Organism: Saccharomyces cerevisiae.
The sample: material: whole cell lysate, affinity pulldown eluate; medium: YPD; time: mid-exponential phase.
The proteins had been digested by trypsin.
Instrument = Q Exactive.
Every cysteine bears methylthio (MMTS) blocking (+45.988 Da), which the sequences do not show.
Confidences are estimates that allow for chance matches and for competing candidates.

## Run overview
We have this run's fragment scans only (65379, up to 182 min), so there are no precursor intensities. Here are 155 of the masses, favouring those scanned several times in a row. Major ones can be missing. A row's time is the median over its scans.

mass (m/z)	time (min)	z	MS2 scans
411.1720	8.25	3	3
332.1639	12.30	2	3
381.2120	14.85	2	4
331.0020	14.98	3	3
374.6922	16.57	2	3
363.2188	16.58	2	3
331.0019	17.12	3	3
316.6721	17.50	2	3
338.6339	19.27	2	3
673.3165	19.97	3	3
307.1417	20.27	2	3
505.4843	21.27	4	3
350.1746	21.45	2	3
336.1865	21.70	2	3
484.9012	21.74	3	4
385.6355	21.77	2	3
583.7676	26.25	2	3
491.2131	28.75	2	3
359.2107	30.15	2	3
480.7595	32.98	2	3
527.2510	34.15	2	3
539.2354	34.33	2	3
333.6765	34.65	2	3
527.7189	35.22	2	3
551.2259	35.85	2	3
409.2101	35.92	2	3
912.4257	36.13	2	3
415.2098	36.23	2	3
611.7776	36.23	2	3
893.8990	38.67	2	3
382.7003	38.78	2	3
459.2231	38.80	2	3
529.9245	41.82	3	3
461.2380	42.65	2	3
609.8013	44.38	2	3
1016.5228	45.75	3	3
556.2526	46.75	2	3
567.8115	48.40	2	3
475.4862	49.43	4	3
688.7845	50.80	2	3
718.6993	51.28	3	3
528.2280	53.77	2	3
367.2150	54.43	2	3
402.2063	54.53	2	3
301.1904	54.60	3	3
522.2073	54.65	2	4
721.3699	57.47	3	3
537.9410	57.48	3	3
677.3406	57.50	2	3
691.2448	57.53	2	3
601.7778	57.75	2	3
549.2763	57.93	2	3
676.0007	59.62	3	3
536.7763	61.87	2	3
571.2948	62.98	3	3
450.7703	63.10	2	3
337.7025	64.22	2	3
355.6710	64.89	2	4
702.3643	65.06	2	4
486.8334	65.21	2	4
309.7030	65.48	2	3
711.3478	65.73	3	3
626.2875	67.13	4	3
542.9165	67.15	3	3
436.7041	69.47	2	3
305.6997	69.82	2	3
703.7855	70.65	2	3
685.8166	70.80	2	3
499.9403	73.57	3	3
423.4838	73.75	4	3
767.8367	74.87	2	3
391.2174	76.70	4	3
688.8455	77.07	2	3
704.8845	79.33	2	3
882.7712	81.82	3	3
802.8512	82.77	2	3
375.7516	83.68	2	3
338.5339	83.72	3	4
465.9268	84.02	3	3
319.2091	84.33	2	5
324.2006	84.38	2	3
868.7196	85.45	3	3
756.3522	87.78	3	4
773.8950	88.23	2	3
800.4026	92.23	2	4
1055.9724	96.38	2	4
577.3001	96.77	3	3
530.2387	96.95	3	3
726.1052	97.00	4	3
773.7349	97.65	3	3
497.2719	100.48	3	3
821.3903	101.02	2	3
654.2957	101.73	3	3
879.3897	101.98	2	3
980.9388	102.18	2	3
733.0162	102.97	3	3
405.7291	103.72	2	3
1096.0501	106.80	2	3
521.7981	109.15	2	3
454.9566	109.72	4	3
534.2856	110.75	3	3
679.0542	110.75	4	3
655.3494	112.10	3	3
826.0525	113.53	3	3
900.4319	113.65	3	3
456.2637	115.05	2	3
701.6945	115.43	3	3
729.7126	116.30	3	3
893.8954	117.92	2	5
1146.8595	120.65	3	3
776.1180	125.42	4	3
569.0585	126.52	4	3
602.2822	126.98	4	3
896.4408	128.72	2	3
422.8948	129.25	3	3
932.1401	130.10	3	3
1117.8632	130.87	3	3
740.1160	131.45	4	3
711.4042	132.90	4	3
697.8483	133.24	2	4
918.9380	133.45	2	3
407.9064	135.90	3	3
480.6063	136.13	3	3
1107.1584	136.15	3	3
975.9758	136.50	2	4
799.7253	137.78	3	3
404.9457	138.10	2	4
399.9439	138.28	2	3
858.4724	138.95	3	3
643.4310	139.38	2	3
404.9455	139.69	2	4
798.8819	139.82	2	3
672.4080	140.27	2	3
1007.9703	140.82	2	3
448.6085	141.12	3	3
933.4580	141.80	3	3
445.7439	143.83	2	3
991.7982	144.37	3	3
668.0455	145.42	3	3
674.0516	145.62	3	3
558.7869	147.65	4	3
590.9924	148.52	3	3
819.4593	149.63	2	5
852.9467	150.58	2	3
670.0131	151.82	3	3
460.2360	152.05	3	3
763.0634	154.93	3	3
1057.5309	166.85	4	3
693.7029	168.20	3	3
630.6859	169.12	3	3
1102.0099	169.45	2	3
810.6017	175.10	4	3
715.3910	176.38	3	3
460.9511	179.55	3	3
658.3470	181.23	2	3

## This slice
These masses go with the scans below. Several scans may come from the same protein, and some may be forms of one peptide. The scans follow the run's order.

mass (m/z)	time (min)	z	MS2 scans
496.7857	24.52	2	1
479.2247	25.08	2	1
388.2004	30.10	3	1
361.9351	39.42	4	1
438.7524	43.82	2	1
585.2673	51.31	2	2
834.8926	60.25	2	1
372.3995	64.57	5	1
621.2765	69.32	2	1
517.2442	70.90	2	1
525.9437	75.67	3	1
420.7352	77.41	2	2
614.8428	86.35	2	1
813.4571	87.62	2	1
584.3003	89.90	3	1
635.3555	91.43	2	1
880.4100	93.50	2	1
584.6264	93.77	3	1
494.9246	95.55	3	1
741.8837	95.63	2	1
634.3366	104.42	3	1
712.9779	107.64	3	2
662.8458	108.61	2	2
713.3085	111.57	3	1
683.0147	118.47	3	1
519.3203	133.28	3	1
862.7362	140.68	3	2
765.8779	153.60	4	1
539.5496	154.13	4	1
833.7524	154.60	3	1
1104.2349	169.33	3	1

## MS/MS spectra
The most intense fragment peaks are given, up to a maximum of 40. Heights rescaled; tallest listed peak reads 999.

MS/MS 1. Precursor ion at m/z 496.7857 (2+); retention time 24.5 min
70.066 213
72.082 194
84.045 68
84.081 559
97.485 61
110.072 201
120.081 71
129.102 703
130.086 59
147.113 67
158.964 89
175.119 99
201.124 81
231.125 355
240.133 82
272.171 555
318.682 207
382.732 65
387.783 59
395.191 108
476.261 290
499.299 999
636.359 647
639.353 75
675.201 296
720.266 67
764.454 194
ID: VEKHPNLR
Assignment confidence: fairly high, 95%
Source protein: [NU+] prion formation protein 1 (NEW1, Q08972)
Fragment annotation: 175.119: y1+ | 499.299: y4+ | 636.359: y5+ | 318.682: y5++ | 764.454: y6+ | 382.732: y6++ | 476.261: b4-H2O+ | 201.124: a2+ | 70.066: Imm-P | 72.082: Imm-V | 84.045: Imm-E-H2O | 84.081: Imm-K-NH3 | 110.072: Imm-H

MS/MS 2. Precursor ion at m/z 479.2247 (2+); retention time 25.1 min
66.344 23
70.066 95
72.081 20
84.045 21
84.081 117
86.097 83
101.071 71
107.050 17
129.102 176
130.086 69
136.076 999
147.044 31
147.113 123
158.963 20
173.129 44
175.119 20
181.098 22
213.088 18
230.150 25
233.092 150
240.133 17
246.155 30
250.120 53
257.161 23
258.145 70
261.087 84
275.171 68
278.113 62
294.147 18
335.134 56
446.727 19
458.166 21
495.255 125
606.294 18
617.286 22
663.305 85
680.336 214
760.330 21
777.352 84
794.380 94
ID: YNGQGYQK
Assignment confidence: high, 99%
Source protein: [NU+] prion formation protein 1 (NEW1, Q08972)
Fragment annotation: 147.113: y1+ | 275.171: y2+ | 495.255: y4+ | 680.336: y6+ | 794.380: y7+ | 278.113: b2+ | 335.134: b3+ | 129.102: y1-H2O+ | 130.086: y1-NH3+ | 257.161: y2-H2O+ | 258.145: y2-NH3+ | 606.294: y5-NH3+ | 663.305: y6-NH3+ | 777.352: y7-NH3+ | 261.087: b2-NH3+ | 250.120: a2+ | 84.045: Imm-Q-NH3 | 84.081: Imm-K-NH3 | 101.071: Imm-Q | 136.076: Imm-Y

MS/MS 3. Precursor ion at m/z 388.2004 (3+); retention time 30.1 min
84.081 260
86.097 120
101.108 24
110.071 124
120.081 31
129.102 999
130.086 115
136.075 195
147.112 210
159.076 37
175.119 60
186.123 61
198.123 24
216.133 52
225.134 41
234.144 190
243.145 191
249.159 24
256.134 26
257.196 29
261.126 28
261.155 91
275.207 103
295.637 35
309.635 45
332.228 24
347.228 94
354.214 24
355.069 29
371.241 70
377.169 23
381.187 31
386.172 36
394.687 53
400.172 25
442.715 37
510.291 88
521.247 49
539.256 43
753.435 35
ID: HKDGTNYLSK
Assignment confidence: high, 99%
Source protein: High-affinity hexose transporter HXT7 (HXT7, P39004) (or a close relative)
Fragment annotation: 147.112: y1+ | 234.144: y2+ | 347.228: y3+ | 510.291: y4+ | 381.187: b3+ | 539.256: b5+ | 129.102: y1-H2O+ | 130.086: y1-NH3+ | 216.133: y2-H2O+ | 521.247: b5-H2O+ | 261.126: b5-H2O++ | 400.172: b7-NH3++ | 84.081: Imm-K-NH3 | 86.097: Imm-L/I | 101.108: Imm-K | 110.071: Imm-H | 136.075: Imm-Y

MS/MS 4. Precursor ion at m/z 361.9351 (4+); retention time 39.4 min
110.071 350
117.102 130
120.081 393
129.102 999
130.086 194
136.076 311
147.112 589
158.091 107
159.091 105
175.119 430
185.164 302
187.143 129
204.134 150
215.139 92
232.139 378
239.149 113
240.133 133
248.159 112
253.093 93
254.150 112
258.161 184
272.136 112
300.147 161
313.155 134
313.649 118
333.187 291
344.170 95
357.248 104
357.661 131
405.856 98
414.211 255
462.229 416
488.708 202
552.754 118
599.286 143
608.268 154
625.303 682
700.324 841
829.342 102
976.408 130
ID: LVQKFDDHEASR
Assignment confidence: high, 99%
Source protein: [NU+] prion formation protein 1 (NEW1, Q08972)
Fragment annotation: 175.119: y1+ | 333.187: y3+ | 462.229: y4+ | 599.286: y5+ | 300.147: y5++ | 357.661: y6++ | 829.342: y7+ | 976.408: y8+ | 488.708: y8++ | 552.754: y9++ | 158.091: y1-NH3+ | 608.268: y10-NH3++ | 185.164: a2+ | 110.071: Imm-H | 120.081: Imm-F

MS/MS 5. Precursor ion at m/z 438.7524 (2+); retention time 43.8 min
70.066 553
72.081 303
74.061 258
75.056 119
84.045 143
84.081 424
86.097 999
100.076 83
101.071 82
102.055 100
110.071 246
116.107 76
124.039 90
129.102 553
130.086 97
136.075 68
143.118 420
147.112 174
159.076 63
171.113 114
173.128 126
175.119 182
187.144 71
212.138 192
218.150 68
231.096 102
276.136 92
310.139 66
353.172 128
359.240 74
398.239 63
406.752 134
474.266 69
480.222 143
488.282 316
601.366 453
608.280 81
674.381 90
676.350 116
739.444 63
ID: M(+15.99)KLELAR
Assignment confidence: fairly high, 90%
Other candidates: M(+15.99)KINNLK (very low, 5%)
Source protein: [NU+] prion formation protein 1 (NEW1, Q08972)
Fragment annotation (first sequence): 175.119: y1+ | 359.240: y3+ | 488.282: y4+ | 601.366: y5+ | 276.136: b2+ | 212.138: b2-CH4SO+ | 406.752: parent-CH4SO++ | 84.045: Imm-E-H2O | 84.081: Imm-K-NH3 | 86.097: Imm-L/I | 102.055: Imm-E

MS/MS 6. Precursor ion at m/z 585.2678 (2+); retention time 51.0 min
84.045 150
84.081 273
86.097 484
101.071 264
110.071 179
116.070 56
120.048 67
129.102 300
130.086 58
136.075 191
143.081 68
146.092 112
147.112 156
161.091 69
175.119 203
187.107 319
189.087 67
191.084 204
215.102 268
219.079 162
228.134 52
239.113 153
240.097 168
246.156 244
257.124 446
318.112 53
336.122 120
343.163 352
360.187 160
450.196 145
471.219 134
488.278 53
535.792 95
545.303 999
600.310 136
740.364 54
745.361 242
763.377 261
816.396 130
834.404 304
ID: no confident match

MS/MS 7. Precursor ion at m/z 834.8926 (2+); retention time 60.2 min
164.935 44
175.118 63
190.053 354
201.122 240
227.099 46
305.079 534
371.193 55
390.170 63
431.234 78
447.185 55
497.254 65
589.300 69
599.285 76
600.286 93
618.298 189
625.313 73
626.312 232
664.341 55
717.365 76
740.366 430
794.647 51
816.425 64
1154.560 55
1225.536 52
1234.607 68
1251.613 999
ID: (+42.01)-M(+15.99)DIPSSNQIQHGQR
Assignment confidence: high, 99%
Source protein: Vacuolar cation-transporting ATPase YPK9 (YPK9, Q12697)
Fragment annotation: 175.118: y1+ | 497.254: y4+ | 625.313: y5+ | 1154.560: y10+ | 1251.613: y11+ | 626.312: y11++ | 740.366: y13++ | 190.053: b1+ | 305.079: b2+ | 390.170: a3+

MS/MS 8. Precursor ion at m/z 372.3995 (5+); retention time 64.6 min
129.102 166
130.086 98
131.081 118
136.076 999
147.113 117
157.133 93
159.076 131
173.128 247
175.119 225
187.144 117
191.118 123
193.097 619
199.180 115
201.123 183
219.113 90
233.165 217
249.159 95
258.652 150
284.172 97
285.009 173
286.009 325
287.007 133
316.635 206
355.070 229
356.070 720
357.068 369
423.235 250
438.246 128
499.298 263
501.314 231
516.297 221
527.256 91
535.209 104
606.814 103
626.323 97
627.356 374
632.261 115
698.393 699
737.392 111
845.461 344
ID: IGYIAQHALQHVNEHK
Assignment confidence: fairly high, 90%
Source protein: [NU+] prion formation protein 1 (NEW1, Q08972)
Fragment annotation: 147.113: y1+ | 284.172: y2+ | 527.256: y4+ | 626.323: y5+ | 606.814: y10++ | 129.102: y1-H2O+ | 130.086: y1-NH3+ | 136.076: Imm-Y

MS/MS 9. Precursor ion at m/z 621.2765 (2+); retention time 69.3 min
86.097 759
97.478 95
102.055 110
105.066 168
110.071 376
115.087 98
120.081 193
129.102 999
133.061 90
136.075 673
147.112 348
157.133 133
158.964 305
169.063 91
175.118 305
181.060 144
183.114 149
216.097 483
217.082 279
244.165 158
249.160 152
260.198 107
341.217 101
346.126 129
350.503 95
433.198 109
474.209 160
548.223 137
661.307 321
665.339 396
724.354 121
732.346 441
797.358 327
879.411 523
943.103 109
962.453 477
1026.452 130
ID: SQM(+15.99)FALDEER
Assignment confidence: high, 99%
Source protein: Protein AFG1 (AFG1, P32317)
Fragment annotation: 175.118: y1+ | 433.198: y3+ | 548.223: y4+ | 661.307: y5+ | 732.346: y6+ | 879.411: y7+ | 1026.452: y8+ | 216.097: b2+ | 962.453: y8-CH4SO+ | 86.097: Imm-L/I | 102.055: Imm-E | 120.081: Imm-F

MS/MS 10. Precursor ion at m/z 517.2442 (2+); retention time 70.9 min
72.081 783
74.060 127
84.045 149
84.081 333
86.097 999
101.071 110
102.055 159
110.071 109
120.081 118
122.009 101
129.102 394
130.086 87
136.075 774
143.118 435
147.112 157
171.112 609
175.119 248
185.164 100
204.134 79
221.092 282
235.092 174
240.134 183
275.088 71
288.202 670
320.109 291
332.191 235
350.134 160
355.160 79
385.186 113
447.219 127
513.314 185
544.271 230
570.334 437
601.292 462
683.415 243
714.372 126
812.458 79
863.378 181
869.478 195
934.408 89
ID: VACLGPN(+0.98)GAGK
Assignment confidence: high, 99%
Source protein: [NU+] prion formation protein 1 (NEW1, Q08972)
Fragment annotation: 147.112: y1+ | 204.134: y2+ | 332.191: y4+ | 447.219: y5+ | 544.271: y6+ | 601.292: y7+ | 714.372: y8+ | 863.378: y9+ | 934.408: y10+ | 171.112: b2+ | 320.109: b3+ | 129.102: y1-H2O+ | 130.086: y1-NH3+ | 143.118: a2+ | 72.081: Imm-V | 84.081: Imm-K-NH3 | 86.097: Imm-L/I

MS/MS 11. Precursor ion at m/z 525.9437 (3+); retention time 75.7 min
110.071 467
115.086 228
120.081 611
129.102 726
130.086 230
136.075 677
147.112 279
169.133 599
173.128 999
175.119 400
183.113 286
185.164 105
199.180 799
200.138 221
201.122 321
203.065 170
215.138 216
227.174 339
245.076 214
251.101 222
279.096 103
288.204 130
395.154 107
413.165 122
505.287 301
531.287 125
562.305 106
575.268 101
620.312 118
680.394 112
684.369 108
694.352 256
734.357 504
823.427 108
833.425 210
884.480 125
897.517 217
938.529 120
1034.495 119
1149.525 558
ID: ILTVDSNVNDW(+15.99)KR
Assignment confidence: medium, 75%
Other candidates: something unlisted (very low, 25%)
Source protein: [NU+] prion formation protein 1 (NEW1, Q08972), if the peptide is right
Fragment annotation: 175.119: y1+ | 505.287: y3+ | 620.312: y4+ | 734.357: y5+ | 833.425: y6+ | 1034.495: y8+ | 1149.525: y9+ | 575.268: y9++ | 227.174: b2+ | 199.180: a2+

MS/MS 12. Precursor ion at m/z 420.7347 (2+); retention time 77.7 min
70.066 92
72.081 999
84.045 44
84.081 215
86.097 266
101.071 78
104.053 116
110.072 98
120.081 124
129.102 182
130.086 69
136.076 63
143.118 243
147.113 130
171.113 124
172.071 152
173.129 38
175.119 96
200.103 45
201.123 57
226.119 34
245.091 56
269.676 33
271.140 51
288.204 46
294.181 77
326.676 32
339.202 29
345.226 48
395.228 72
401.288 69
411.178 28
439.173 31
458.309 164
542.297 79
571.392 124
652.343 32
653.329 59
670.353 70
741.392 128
ID: VAQFTFK
Assignment confidence: high, 99%
Source protein: Protein AFG1 (AFG1, P32317)
Fragment annotation: 147.113: y1+ | 294.181: y2+ | 395.228: y3+ | 542.297: y4+ | 670.353: y5+ | 741.392: y6+ | 171.113: b2+ | 129.102: y1-H2O+ | 130.086: y1-NH3+ | 652.343: y5-H2O+ | 653.329: y5-NH3+ | 326.676: y5-H2O++ | 143.118: a2+ | 200.103: AQ internal | 72.081: Imm-V | 84.045: Imm-Q-NH3 | 84.081: Imm-K-NH3 | 101.071: Imm-Q | 120.081: Imm-F
Probable second peptide in the scan: GNVIILGR/2 at m/z 421.27, with 172.071: b2+ | 175.119: y1+ | 271.140: b3+ | 345.226: y3+ | 458.309: y4+ | 571.392: y5+

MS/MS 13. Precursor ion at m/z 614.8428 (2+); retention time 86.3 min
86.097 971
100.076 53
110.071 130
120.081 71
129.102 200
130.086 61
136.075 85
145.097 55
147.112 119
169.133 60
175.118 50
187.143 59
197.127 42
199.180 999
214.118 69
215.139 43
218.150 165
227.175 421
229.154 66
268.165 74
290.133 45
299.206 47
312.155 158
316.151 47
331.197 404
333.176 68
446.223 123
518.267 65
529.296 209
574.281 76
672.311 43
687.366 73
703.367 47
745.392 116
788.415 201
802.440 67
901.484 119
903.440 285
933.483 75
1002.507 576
ID: LIVDTLQDPSK
Assignment confidence: high, 99%
Source protein: [NU+] prion formation protein 1 (NEW1, Q08972)
Fragment annotation: 147.112: y1+ | 331.197: y3+ | 446.223: y4+ | 574.281: y5+ | 687.366: y6+ | 788.415: y7+ | 903.440: y8+ | 1002.507: y9+ | 227.175: b2+ | 129.102: y1-H2O+ | 130.086: y1-NH3+ | 199.180: a2+ | 187.143: TL-CO internal | 197.127: TL-H2O internal | 215.139: TL internal | 316.151: VDT internal | 86.097: Imm-L/I

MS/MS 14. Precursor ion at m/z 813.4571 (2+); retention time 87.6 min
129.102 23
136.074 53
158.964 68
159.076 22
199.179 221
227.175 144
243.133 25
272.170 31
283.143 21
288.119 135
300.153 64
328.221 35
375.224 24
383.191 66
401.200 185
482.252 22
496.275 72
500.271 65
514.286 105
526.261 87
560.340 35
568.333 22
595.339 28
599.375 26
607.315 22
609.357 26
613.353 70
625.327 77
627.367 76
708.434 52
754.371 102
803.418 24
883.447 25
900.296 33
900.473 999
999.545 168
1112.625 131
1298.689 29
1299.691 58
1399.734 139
ID: LLTGELVPNEGKVEK
Assignment confidence: high, 99%
Source protein: [NU+] prion formation protein 1 (NEW1, Q08972)
Fragment annotation: 375.224: y3+ | 560.340: y5+ | 803.418: y7+ | 900.473: y8+ | 999.545: y9+ | 500.271: y9++ | 1112.625: y10+ | 1298.689: y12+ | 1399.734: y13+ | 227.175: b2+ | 328.221: b3+ | 514.286: b5+ | 627.367: b6+ | 129.102: y1-H2O+ | 883.447: y8-NH3+ | 496.275: b5-H2O+ | 609.357: b6-H2O+ | 708.434: b7-H2O+ | 199.179: a2+ | 599.375: a6+ | 159.076: TG internal | 243.133: EL internal | 288.119: TGE internal | 300.153: GEL internal | 401.200: LTGE internal | 526.261: PNEGK internal | 625.327: PNEGKV internal

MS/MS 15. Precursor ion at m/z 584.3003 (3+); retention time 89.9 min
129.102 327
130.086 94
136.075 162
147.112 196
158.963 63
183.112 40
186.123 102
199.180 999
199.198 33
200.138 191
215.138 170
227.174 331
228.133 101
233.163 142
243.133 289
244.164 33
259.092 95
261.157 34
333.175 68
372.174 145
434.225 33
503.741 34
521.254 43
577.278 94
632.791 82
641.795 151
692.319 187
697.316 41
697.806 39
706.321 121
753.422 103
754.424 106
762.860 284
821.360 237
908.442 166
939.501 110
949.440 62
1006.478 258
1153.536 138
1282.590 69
ID: LIIEEFGKEGNSTGEK
Assignment confidence: high, 99%
Source protein: [NU+] prion formation protein 1 (NEW1, Q08972)
Fragment annotation: 147.112: y1+ | 333.175: y3+ | 434.225: y4+ | 521.254: y5+ | 692.319: y7+ | 821.360: y8+ | 1006.478: y10+ | 503.741: y10++ | 1153.536: y11+ | 577.278: y11++ | 1282.590: y12+ | 641.795: y12++ | 706.321: y13++ | 762.860: y14++ | 227.174: b2+ | 129.102: y1-H2O+ | 130.086: y1-NH3+ | 632.791: y12-H2O++ | 697.316: y13-H2O++ | 697.806: y13-NH3++ | 199.180: a2+ | 186.123: GK internal | 215.138: IE-CO internal | 243.133: IE internal | 259.092: EE internal | 372.174: IEE internal

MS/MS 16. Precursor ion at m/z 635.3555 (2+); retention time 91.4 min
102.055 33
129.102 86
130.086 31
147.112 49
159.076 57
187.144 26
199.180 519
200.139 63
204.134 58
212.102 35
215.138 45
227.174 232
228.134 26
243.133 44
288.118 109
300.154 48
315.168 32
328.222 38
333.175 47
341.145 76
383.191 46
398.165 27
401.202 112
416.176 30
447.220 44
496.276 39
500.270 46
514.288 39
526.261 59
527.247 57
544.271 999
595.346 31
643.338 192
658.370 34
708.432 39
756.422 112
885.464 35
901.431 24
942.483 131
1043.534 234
Relative to scan 14, the neutral mass is about 356.20 Da lighter. Shared peaks include scan 14's b2+, b3+ and b5+. Shifted by that mass: that scan's y5+ to 204.134 (y2+ here), y7+ to 447.220 (y4+ here), y8+ to 544.271 (y5+ here), y9+ to 643.338 (y6+ here), y10+ to 756.422 (y7+ here).
ID: LLTGELVPNEGK
Assignment confidence: high, 99%
Source protein: [NU+] prion formation protein 1 (NEW1, Q08972)
Fragment annotation: 147.112: y1+ | 204.134: y2+ | 333.175: y3+ | 447.220: y4+ | 544.271: y5+ | 643.338: y6+ | 756.422: y7+ | 885.464: y8+ | 942.483: y9+ | 1043.534: y10+ | 227.174: b2+ | 328.222: b3+ | 514.288: b5+ | 129.102: y1-H2O+ | 130.086: y1-NH3+ | 315.168: y3-H2O+ | 526.261: y5-H2O+ | 527.247: y5-NH3+ | 496.276: b5-H2O+ | 708.432: b7-H2O+ | 199.180: a2+ | 159.076: TG internal | 187.144: LT-CO internal | 212.102: PN internal | 215.138: LT internal | 243.133: EL internal | 288.118: TGE internal | 300.154: GEL internal | 341.145: PNE internal | 398.165: PNEG internal | 401.202: LTGE internal | 102.055: Imm-E

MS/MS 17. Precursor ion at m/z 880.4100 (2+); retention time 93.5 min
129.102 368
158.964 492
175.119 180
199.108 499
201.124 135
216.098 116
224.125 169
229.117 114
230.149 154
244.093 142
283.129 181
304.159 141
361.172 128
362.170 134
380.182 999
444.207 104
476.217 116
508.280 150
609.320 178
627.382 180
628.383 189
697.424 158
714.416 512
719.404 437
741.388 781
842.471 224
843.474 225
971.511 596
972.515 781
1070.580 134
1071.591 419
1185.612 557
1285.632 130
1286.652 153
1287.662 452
ID: LSQM(+15.99)SSTDWVTKPTY
Assignment confidence: medium, 80%
Other candidates: something unlisted (very low, 20%)
Source protein: Protein AFG1 (AFG1, P32317), if the peptide is right
Fragment annotation: 283.129: y2+ | 380.182: y3+ | 508.280: y4+ | 609.320: y5+ | 201.124: b2+ | 476.217: b4+ | 362.170: y3-H2O+
Probable second peptide in the scan: LDDQTDVEQSPLLER/2 at m/z 879.43, with 175.119: y1+ | 229.117: b2+ | 304.159: y2+ | 627.382: y5+ | 714.416: y6+ | 842.471: y7+ | 971.511: y8+ | 1070.580: y9+ | 1185.612: y10+ | 1286.652: y11+

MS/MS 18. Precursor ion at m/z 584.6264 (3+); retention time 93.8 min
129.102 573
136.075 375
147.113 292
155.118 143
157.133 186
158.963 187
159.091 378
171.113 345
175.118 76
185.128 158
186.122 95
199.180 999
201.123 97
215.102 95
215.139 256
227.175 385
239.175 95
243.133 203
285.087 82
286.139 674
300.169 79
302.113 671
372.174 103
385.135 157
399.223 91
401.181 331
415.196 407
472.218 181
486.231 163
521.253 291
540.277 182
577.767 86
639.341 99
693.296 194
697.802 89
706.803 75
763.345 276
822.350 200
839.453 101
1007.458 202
Against scan 15, this peptide measures about 0.98 Da heavier. Recurring here: scan 15's b2+, y1+ and y5+. Shifted by that mass, divided by the ion's charge: scan 15's y7+ to 693.296, y8+ to 822.350, y10+ to 1007.458, y11++ to 577.767, y13++ to 706.803.
ID: LIIEEFGKEGN(+0.98)STGEK
Assignment confidence: high, 98%
Source protein: [NU+] prion formation protein 1 (NEW1, Q08972)
Fragment annotation: 147.113: y1+ | 521.253: y5+ | 693.296: y7+ | 822.350: y8+ | 1007.458: y10+ | 577.767: y11++ | 706.803: y13++ | 763.345: y14++ | 227.175: b2+ | 129.102: y1-H2O+ | 697.802: y13-H2O++ | 199.180: a2+ | 372.174: IEE internal

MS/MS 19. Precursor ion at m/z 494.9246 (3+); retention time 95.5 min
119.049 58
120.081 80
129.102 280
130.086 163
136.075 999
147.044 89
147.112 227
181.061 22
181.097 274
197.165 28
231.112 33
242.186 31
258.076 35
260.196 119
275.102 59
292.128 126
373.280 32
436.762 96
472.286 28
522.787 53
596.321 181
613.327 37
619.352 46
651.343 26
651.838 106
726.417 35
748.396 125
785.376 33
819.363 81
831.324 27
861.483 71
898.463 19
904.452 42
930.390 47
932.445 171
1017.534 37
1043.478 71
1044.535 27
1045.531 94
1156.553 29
ID: YQFGDDREVLLK
Assignment confidence: high, 99%
Source protein: [NU+] prion formation protein 1 (NEW1, Q08972)
Fragment annotation: 147.112: y1+ | 260.196: y2+ | 373.280: y3+ | 436.762: y7++ | 522.787: y9++ | 596.321: y10++ | 292.128: b2+ | 129.102: y1-H2O+ | 130.086: y1-NH3+ | 242.186: y2-H2O+ | 651.343: y11-H2O++ | 651.838: y11-NH3++ | 275.102: b2-NH3+ | 120.081: Imm-F | 136.075: Imm-Y

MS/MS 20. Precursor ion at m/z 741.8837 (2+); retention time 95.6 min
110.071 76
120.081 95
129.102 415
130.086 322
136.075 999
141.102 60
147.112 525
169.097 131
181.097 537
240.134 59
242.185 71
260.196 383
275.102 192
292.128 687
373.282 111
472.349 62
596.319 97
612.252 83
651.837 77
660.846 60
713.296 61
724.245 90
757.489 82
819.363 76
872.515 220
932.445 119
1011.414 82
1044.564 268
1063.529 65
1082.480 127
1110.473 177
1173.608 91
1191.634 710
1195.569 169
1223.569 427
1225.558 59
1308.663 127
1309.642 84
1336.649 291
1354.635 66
Same neutral mass as scan 19, in a different charge state and at about the same time. The peaks in common include that scan's b2+, y1+, y2+, y3+ and y10++.
ID: YQFGDDREVLLK
Assignment confidence: high, 99%
Source protein: [NU+] prion formation protein 1 (NEW1, Q08972)
Fragment annotation: 147.112: y1+ | 260.196: y2+ | 373.282: y3+ | 472.349: y4+ | 757.489: y6+ | 872.515: y7+ | 1044.564: y9+ | 1191.634: y10+ | 596.319: y10++ | 292.128: b2+ | 1011.414: b8+ | 1110.473: b9+ | 1223.569: b10+ | 1336.649: b11+ | 129.102: y1-H2O+ | 130.086: y1-NH3+ | 242.185: y2-H2O+ | 651.837: y11-NH3++ | 275.102: b2-NH3+ | 1082.480: a9+ | 1195.569: a10+ | 1308.663: a11+ | 120.081: Imm-F | 136.075: Imm-Y

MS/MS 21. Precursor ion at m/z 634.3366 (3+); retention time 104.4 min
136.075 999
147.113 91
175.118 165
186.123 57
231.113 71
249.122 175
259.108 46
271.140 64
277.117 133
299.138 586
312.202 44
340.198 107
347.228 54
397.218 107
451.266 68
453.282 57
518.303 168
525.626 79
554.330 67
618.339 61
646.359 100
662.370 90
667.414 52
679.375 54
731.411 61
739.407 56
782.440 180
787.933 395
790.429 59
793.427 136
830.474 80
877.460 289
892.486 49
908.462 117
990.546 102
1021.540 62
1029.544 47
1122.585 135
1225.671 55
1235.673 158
ID: YYPK(+114.04)LTLDFQTNKR
Assignment confidence: fairly high, 90%
Source protein: Small ribosomal subunit protein eS17B (RPS17B, P14127) (or a close relative)
Fragment annotation: 175.118: y1+ | 518.303: y4+ | 646.359: y5+ | 793.427: y6+ | 397.218: y6++ | 908.462: y7+ | 1021.540: y8+ | 1122.585: y9+ | 1235.673: y10+ | 618.339: y10++ | 739.407: y11++ | 787.933: y12++ | 525.626: y12+++ | 299.138: a2+ | 312.202: PK(+114.04)-CO internal | 340.198: PK(+114.04) internal | 453.282: PK(+114.04)L internal | 554.330: PK(+114.04)LT internal | 667.414: PK(+114.04)LTL internal | 782.440: PK(+114.04)LTLD internal | 136.075: Imm-Y

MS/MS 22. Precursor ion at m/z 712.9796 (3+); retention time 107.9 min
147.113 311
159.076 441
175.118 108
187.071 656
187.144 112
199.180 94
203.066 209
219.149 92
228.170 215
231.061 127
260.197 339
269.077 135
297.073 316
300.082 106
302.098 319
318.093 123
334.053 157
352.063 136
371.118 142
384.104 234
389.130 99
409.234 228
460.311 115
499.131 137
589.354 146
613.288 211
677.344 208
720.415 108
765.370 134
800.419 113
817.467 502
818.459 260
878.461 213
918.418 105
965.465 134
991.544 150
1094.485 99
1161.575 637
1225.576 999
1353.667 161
ID: ADDSCFVKPYM(+15.99)NDETVIK
Assignment confidence: high, 99%
Source protein: [NU+] prion formation protein 1 (NEW1, Q08972)
Fragment annotation: 147.113: y1+ | 260.197: y2+ | 460.311: y4+ | 589.354: y5+ | 965.465: y8+ | 1225.576: y10+ | 613.288: y10++ | 1353.667: y11+ | 677.344: y11++ | 918.418: y15++ | 187.071: b2+ | 302.098: b3+ | 389.130: b4+ | 1161.575: y10-CH4SO+ | 371.118: b4-H2O+ | 159.076: a2+ | 203.066: DS internal | 228.170: VK internal | 231.061: DD internal | 269.077: CF-CO internal | 297.073: CF internal | 300.082: DDS-H2O internal | 318.093: DDS internal | 334.053: DSC-H2O internal | 352.063: DSC internal | 384.104: SCF internal | 499.131: DSCF internal

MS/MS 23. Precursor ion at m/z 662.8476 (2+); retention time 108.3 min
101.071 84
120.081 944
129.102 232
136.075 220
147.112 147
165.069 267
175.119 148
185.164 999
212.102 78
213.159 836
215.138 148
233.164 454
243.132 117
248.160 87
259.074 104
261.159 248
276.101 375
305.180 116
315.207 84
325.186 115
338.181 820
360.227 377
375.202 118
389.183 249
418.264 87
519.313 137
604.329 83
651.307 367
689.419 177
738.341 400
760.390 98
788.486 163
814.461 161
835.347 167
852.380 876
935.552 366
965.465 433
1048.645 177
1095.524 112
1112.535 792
ID: VIFLNSPTDYR
Assignment confidence: high, 99%
Source protein: Protein AFG1 (AFG1, P32317)
Fragment annotation: 175.119: y1+ | 338.181: y2+ | 651.307: y5+ | 738.341: y6+ | 852.380: y7+ | 965.465: y8+ | 1112.535: y9+ | 213.159: b2+ | 360.227: b3+ | 185.164: a2+ | 233.164: IF-CO internal | 261.159: IF internal | 375.202: FLN internal | 120.081: Imm-F | 136.075: Imm-Y

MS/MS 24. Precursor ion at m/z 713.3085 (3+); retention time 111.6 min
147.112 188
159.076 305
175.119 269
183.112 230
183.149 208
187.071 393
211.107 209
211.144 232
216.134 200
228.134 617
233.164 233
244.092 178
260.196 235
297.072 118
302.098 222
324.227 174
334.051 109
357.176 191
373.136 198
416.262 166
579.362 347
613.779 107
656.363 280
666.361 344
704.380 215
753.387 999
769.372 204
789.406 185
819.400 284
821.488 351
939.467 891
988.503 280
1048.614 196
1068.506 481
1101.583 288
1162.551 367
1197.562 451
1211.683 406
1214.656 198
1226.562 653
Against scan 22, the neutral mass is about 0.99 Da heavier. Recurring here: scan 22's b2+, b3+, y1+ and y2+. Moved by the same mass, divided by the ion's charge: scan 22's y10+ to 1226.562, y10++ to 613.779.
ID: ADDSCFVKPYM(+15.99)N(+0.98)DETVIK
Assignment confidence: fairly high, 90%
Source protein: [NU+] prion formation protein 1 (NEW1, Q08972)
Fragment annotation: 147.112: y1+ | 260.196: y2+ | 704.380: y6+ | 819.400: y7+ | 1226.562: y10+ | 613.779: y10++ | 187.071: b2+ | 302.098: b3+ | 1162.551: y10-CH4SO+ | 159.076: a2+

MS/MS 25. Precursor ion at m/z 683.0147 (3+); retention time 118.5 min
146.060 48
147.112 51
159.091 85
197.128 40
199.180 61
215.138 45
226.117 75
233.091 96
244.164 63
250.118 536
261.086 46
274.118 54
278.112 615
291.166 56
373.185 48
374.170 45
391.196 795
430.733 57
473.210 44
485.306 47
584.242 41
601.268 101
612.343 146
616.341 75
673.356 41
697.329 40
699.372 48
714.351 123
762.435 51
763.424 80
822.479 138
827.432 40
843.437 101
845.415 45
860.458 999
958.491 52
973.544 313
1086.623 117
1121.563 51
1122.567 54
ID: YNSWVPKDVLVEHGFEK
Assignment confidence: fairly high, 90%
Source protein: [NU+] prion formation protein 1 (NEW1, Q08972)
Fragment annotation: 147.112: y1+ | 845.415: y7+ | 958.491: y8+ | 699.372: y12++ | 278.112: b2+ | 261.086: b2-NH3+ | 250.118: a2+ | 373.185: SWV internal | 159.091: Imm-W
Probable second peptide in the scan: NYIIPFNNQIK/2 at m/z 682.37, with 391.196: b3+ | 616.341: y5+ | 860.458: y7+ | 973.544: y8+ | 1086.623: y9+

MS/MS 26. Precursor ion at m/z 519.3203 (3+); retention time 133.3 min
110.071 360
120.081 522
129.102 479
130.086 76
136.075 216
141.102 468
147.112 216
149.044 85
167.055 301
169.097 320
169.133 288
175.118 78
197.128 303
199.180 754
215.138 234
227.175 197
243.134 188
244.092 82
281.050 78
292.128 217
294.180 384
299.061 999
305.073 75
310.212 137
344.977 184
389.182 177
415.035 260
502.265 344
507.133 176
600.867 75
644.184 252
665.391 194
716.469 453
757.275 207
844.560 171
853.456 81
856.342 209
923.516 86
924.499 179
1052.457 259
ID: LLELNEKPVIIFK
Assignment confidence: high, 99%
Source protein: Protein STE50 (STE50, P25344)
Fragment annotation: 147.112: y1+ | 294.180: y2+ | 310.212: y5++ | 716.469: y6+ | 844.560: y7+ | 600.867: y10++ | 665.391: y11++ | 227.175: b2+ | 129.102: y1-H2O+ | 130.086: y1-NH3+ | 199.180: a2+ | 120.081: Imm-F

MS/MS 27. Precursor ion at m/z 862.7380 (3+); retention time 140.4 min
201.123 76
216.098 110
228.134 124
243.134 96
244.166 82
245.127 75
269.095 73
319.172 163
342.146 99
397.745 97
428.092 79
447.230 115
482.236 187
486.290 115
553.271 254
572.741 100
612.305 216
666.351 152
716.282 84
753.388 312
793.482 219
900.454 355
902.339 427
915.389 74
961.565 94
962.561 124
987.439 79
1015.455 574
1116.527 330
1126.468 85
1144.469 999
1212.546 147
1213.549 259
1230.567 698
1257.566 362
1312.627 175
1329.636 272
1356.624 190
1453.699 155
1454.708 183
ID: ERADEDEGIEIVNTDFSLAYGSR
Assignment confidence: high, 99%
Source protein: [NU+] prion formation protein 1 (NEW1, Q08972)
Fragment annotation: 319.172: y3+ | 482.236: y4+ | 553.271: y5+ | 666.351: y6+ | 753.388: y7+ | 900.454: y8+ | 1116.527: y10+ | 1230.567: y11+ | 1329.636: y12+ | 716.282: b6+ | 902.339: b8+ | 1144.469: b10+ | 572.741: b10++ | 1257.566: b11+ | 1356.624: b12+ | 245.127: y2-NH3+ | 1212.546: y11-H2O+ | 1213.549: y11-NH3+ | 1312.627: y12-NH3+ | 1126.468: b10-H2O+ | 201.123: SL internal | 216.098: NT internal | 243.134: IE internal

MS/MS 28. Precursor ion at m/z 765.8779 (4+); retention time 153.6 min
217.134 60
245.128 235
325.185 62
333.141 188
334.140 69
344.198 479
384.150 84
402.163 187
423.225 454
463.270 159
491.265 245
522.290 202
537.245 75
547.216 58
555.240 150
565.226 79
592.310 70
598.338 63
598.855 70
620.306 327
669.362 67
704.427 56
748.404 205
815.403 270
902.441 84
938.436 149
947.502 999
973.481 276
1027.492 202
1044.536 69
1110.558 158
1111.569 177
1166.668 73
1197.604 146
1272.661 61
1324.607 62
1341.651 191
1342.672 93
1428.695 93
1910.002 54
ID: FKDLN(+0.98)SFLDDQPKDPNLVASPFGGYFK
Assignment confidence: very low, 35%
Other candidates: FKDLNSFLDDQ(+0.98)PKDPNLVASPFGGYFK (very low, 10%); something unlisted (low, 55%)
Source protein: [NU+] prion formation protein 1 (NEW1, Q08972), if the peptide is right
Fragment annotation (first sequence): 815.403: y7+ | 902.441: y8+ | 973.481: y9+ | 1324.607: b11+ | 938.436: b16++ | 1044.536: b18++

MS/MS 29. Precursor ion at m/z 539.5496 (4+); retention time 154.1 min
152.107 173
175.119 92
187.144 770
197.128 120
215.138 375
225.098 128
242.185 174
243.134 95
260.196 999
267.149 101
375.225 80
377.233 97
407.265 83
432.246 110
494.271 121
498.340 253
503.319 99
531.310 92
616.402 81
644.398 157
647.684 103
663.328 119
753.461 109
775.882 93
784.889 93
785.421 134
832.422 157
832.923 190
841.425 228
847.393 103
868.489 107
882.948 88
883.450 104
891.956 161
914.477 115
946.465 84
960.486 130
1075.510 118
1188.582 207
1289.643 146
ID: LTLEEGRDFLLDHLKDIK
Assignment confidence: fairly high, 90%
Source protein: [NU+] prion formation protein 1 (NEW1, Q08972)
Fragment annotation: 260.196: y2+ | 375.225: y3+ | 503.319: y4+ | 616.402: y5+ | 753.461: y6+ | 377.233: y6++ | 868.489: y7+ | 914.477: y15++ | 647.684: y16+++ | 215.138: b2+ | 242.185: y2-H2O+ | 197.128: b2-H2O+ | 187.144: a2+ | 243.134: LE internal | 494.271: DHLK internal

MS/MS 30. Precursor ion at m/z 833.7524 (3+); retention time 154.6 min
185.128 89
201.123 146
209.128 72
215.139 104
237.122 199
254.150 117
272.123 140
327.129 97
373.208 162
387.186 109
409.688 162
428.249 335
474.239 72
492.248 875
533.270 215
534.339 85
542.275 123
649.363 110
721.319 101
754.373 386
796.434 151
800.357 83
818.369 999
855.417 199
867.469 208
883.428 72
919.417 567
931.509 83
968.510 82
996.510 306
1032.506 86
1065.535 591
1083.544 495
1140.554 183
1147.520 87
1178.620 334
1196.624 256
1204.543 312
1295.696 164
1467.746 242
ID: IALVHDFAESLVGDITPNDPM(+15.99)TK
Assignment confidence: high, 99%
Source protein: 5'-deoxynucleotidase YGK1 (YGK1, P53144)
Fragment annotation: 492.248: y4+ | 721.319: y6+ | 818.369: y7+ | 409.688: y7++ | 919.417: y8+ | 1032.506: y9+ | 1147.520: y10+ | 1204.543: y11+ | 185.128: b2+ | 534.339: b5+ | 649.363: b6+ | 796.434: b7+ | 867.469: b8+ | 996.510: b9+ | 1083.544: b10+ | 542.275: b10++ | 1196.624: b11+ | 1295.696: b12+ | 1467.746: b14+ | 428.249: y4-CH4SO+ | 474.239: y4-H2O+ | 754.373: y7-CH4SO+ | 800.357: y7-H2O+ | 855.417: y8-CH4SO+ | 1140.554: y11-CH4SO+ | 1065.535: b10-H2O+ | 533.270: b10-H2O++ | 1178.620: b11-H2O+ | 201.123: SL internal | 215.139: IT internal | 272.123: VGD internal | 327.129: PND internal | 387.186: GDIT internal

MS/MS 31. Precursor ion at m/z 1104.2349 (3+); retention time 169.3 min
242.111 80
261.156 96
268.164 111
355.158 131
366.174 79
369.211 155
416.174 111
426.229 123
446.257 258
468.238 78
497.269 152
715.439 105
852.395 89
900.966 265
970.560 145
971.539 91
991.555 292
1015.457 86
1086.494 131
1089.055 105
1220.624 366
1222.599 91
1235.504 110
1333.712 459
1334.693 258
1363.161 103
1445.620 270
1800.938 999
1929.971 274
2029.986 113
ID: LATTGAADFSSLFVEPEQILNDFELRPTTK
Assignment confidence: low, 60%
Other candidates: something unlisted (low, 40%)
Source protein: Protein AFG1 (AFG1, P32317), if the peptide is right
Fragment annotation: 446.257: y4+ | 715.439: y6+ | 991.555: y8+ | 1220.624: y10+ | 1333.712: y11+ | 1800.938: y15+ | 900.966: y15++ | 1929.971: y16+ | 1363.161: y23++ | 268.164: b3-H2O+ | 369.211: b4-H2O+ | 426.229: b5-H2O+ | 497.269: b6-H2O+ | 261.156: LF internal | 355.158: PEQ internal

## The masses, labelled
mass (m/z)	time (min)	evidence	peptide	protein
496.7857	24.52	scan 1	VEKHPNLR	NEW1
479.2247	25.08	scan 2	YNGQGYQK	NEW1
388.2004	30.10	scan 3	HKDGTNYLSK	HXT7 (or a close relative)
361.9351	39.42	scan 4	LVQKFDDHEASR	NEW1
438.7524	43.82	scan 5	M(+15.99)KLELAR	NEW1
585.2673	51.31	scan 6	unlabelled	-
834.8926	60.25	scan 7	(+42.01)-M(+15.99)DIPSSNQIQHGQR	YPK9
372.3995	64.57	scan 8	IGYIAQHALQHVNEHK	NEW1
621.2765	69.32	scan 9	SQM(+15.99)FALDEER	AFG1
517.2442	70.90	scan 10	VACLGPN(+0.98)GAGK	NEW1
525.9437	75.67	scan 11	ILTVDSNVNDW(+15.99)KR (uncertain)	NEW1, if the peptide is right
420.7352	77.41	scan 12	VAQFTFK	AFG1
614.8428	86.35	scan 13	LIVDTLQDPSK	NEW1
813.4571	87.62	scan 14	LLTGELVPNEGKVEK	NEW1
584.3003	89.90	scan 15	LIIEEFGKEGNSTGEK	NEW1
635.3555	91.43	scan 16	LLTGELVPNEGK	NEW1
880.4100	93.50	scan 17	LSQM(+15.99)SSTDWVTKPTY (uncertain)	AFG1, if the peptide is right
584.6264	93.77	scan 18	LIIEEFGKEGN(+0.98)STGEK	NEW1
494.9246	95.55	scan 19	YQFGDDREVLLK	NEW1
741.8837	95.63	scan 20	YQFGDDREVLLK	NEW1
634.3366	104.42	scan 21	YYPK(+114.04)LTLDFQTNKR	RPS17B (or a close relative)
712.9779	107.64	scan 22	ADDSCFVKPYM(+15.99)NDETVIK	NEW1
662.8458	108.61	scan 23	VIFLNSPTDYR	AFG1
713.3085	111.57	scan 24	ADDSCFVKPYM(+15.99)N(+0.98)DETVIK	NEW1
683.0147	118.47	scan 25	YNSWVPKDVLVEHGFEK	NEW1
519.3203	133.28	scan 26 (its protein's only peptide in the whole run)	LLELNEKPVIIFK	STE50 (rests on one peptide)
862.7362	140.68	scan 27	ERADEDEGIEIVNTDFSLAYGSR	NEW1
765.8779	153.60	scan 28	FKDLN(+0.98)SFLDDQPKDPNLVASPFGGYFK (only a guess)	NEW1, if the peptide is right
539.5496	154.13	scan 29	LTLEEGRDFLLDHLKDIK	NEW1
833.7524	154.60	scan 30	IALVHDFAESLVGDITPNDPM(+15.99)TK	YGK1
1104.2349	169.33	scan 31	LATTGAADFSSLFVEPEQILNDFELRPTTK (uncertain)	AFG1, if the peptide is right

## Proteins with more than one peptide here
- Scans 1, 2, 4, 5, 8, 10, 13, 14, 15, 16, 18, 19, 20, 22, 24, 25, 27 and 29: 15 peptides of [NU+] prion formation protein 1 (NEW1, Q08972). These scans cover residues 94-101, 163-178, 351-361, 474-509, 562-584, 694-700, 842-852, 858-893, 905-916 and 970-998 of its 1196 residues. Scans 11 and 28 may belong here too.
- Scans 9, 12 and 23: 3 peptides of Protein AFG1 (AFG1, P32317). These scans cover residues 268-278, 359-365 and 476-485 of its 509 residues. Scans 17 and 31 may belong here too.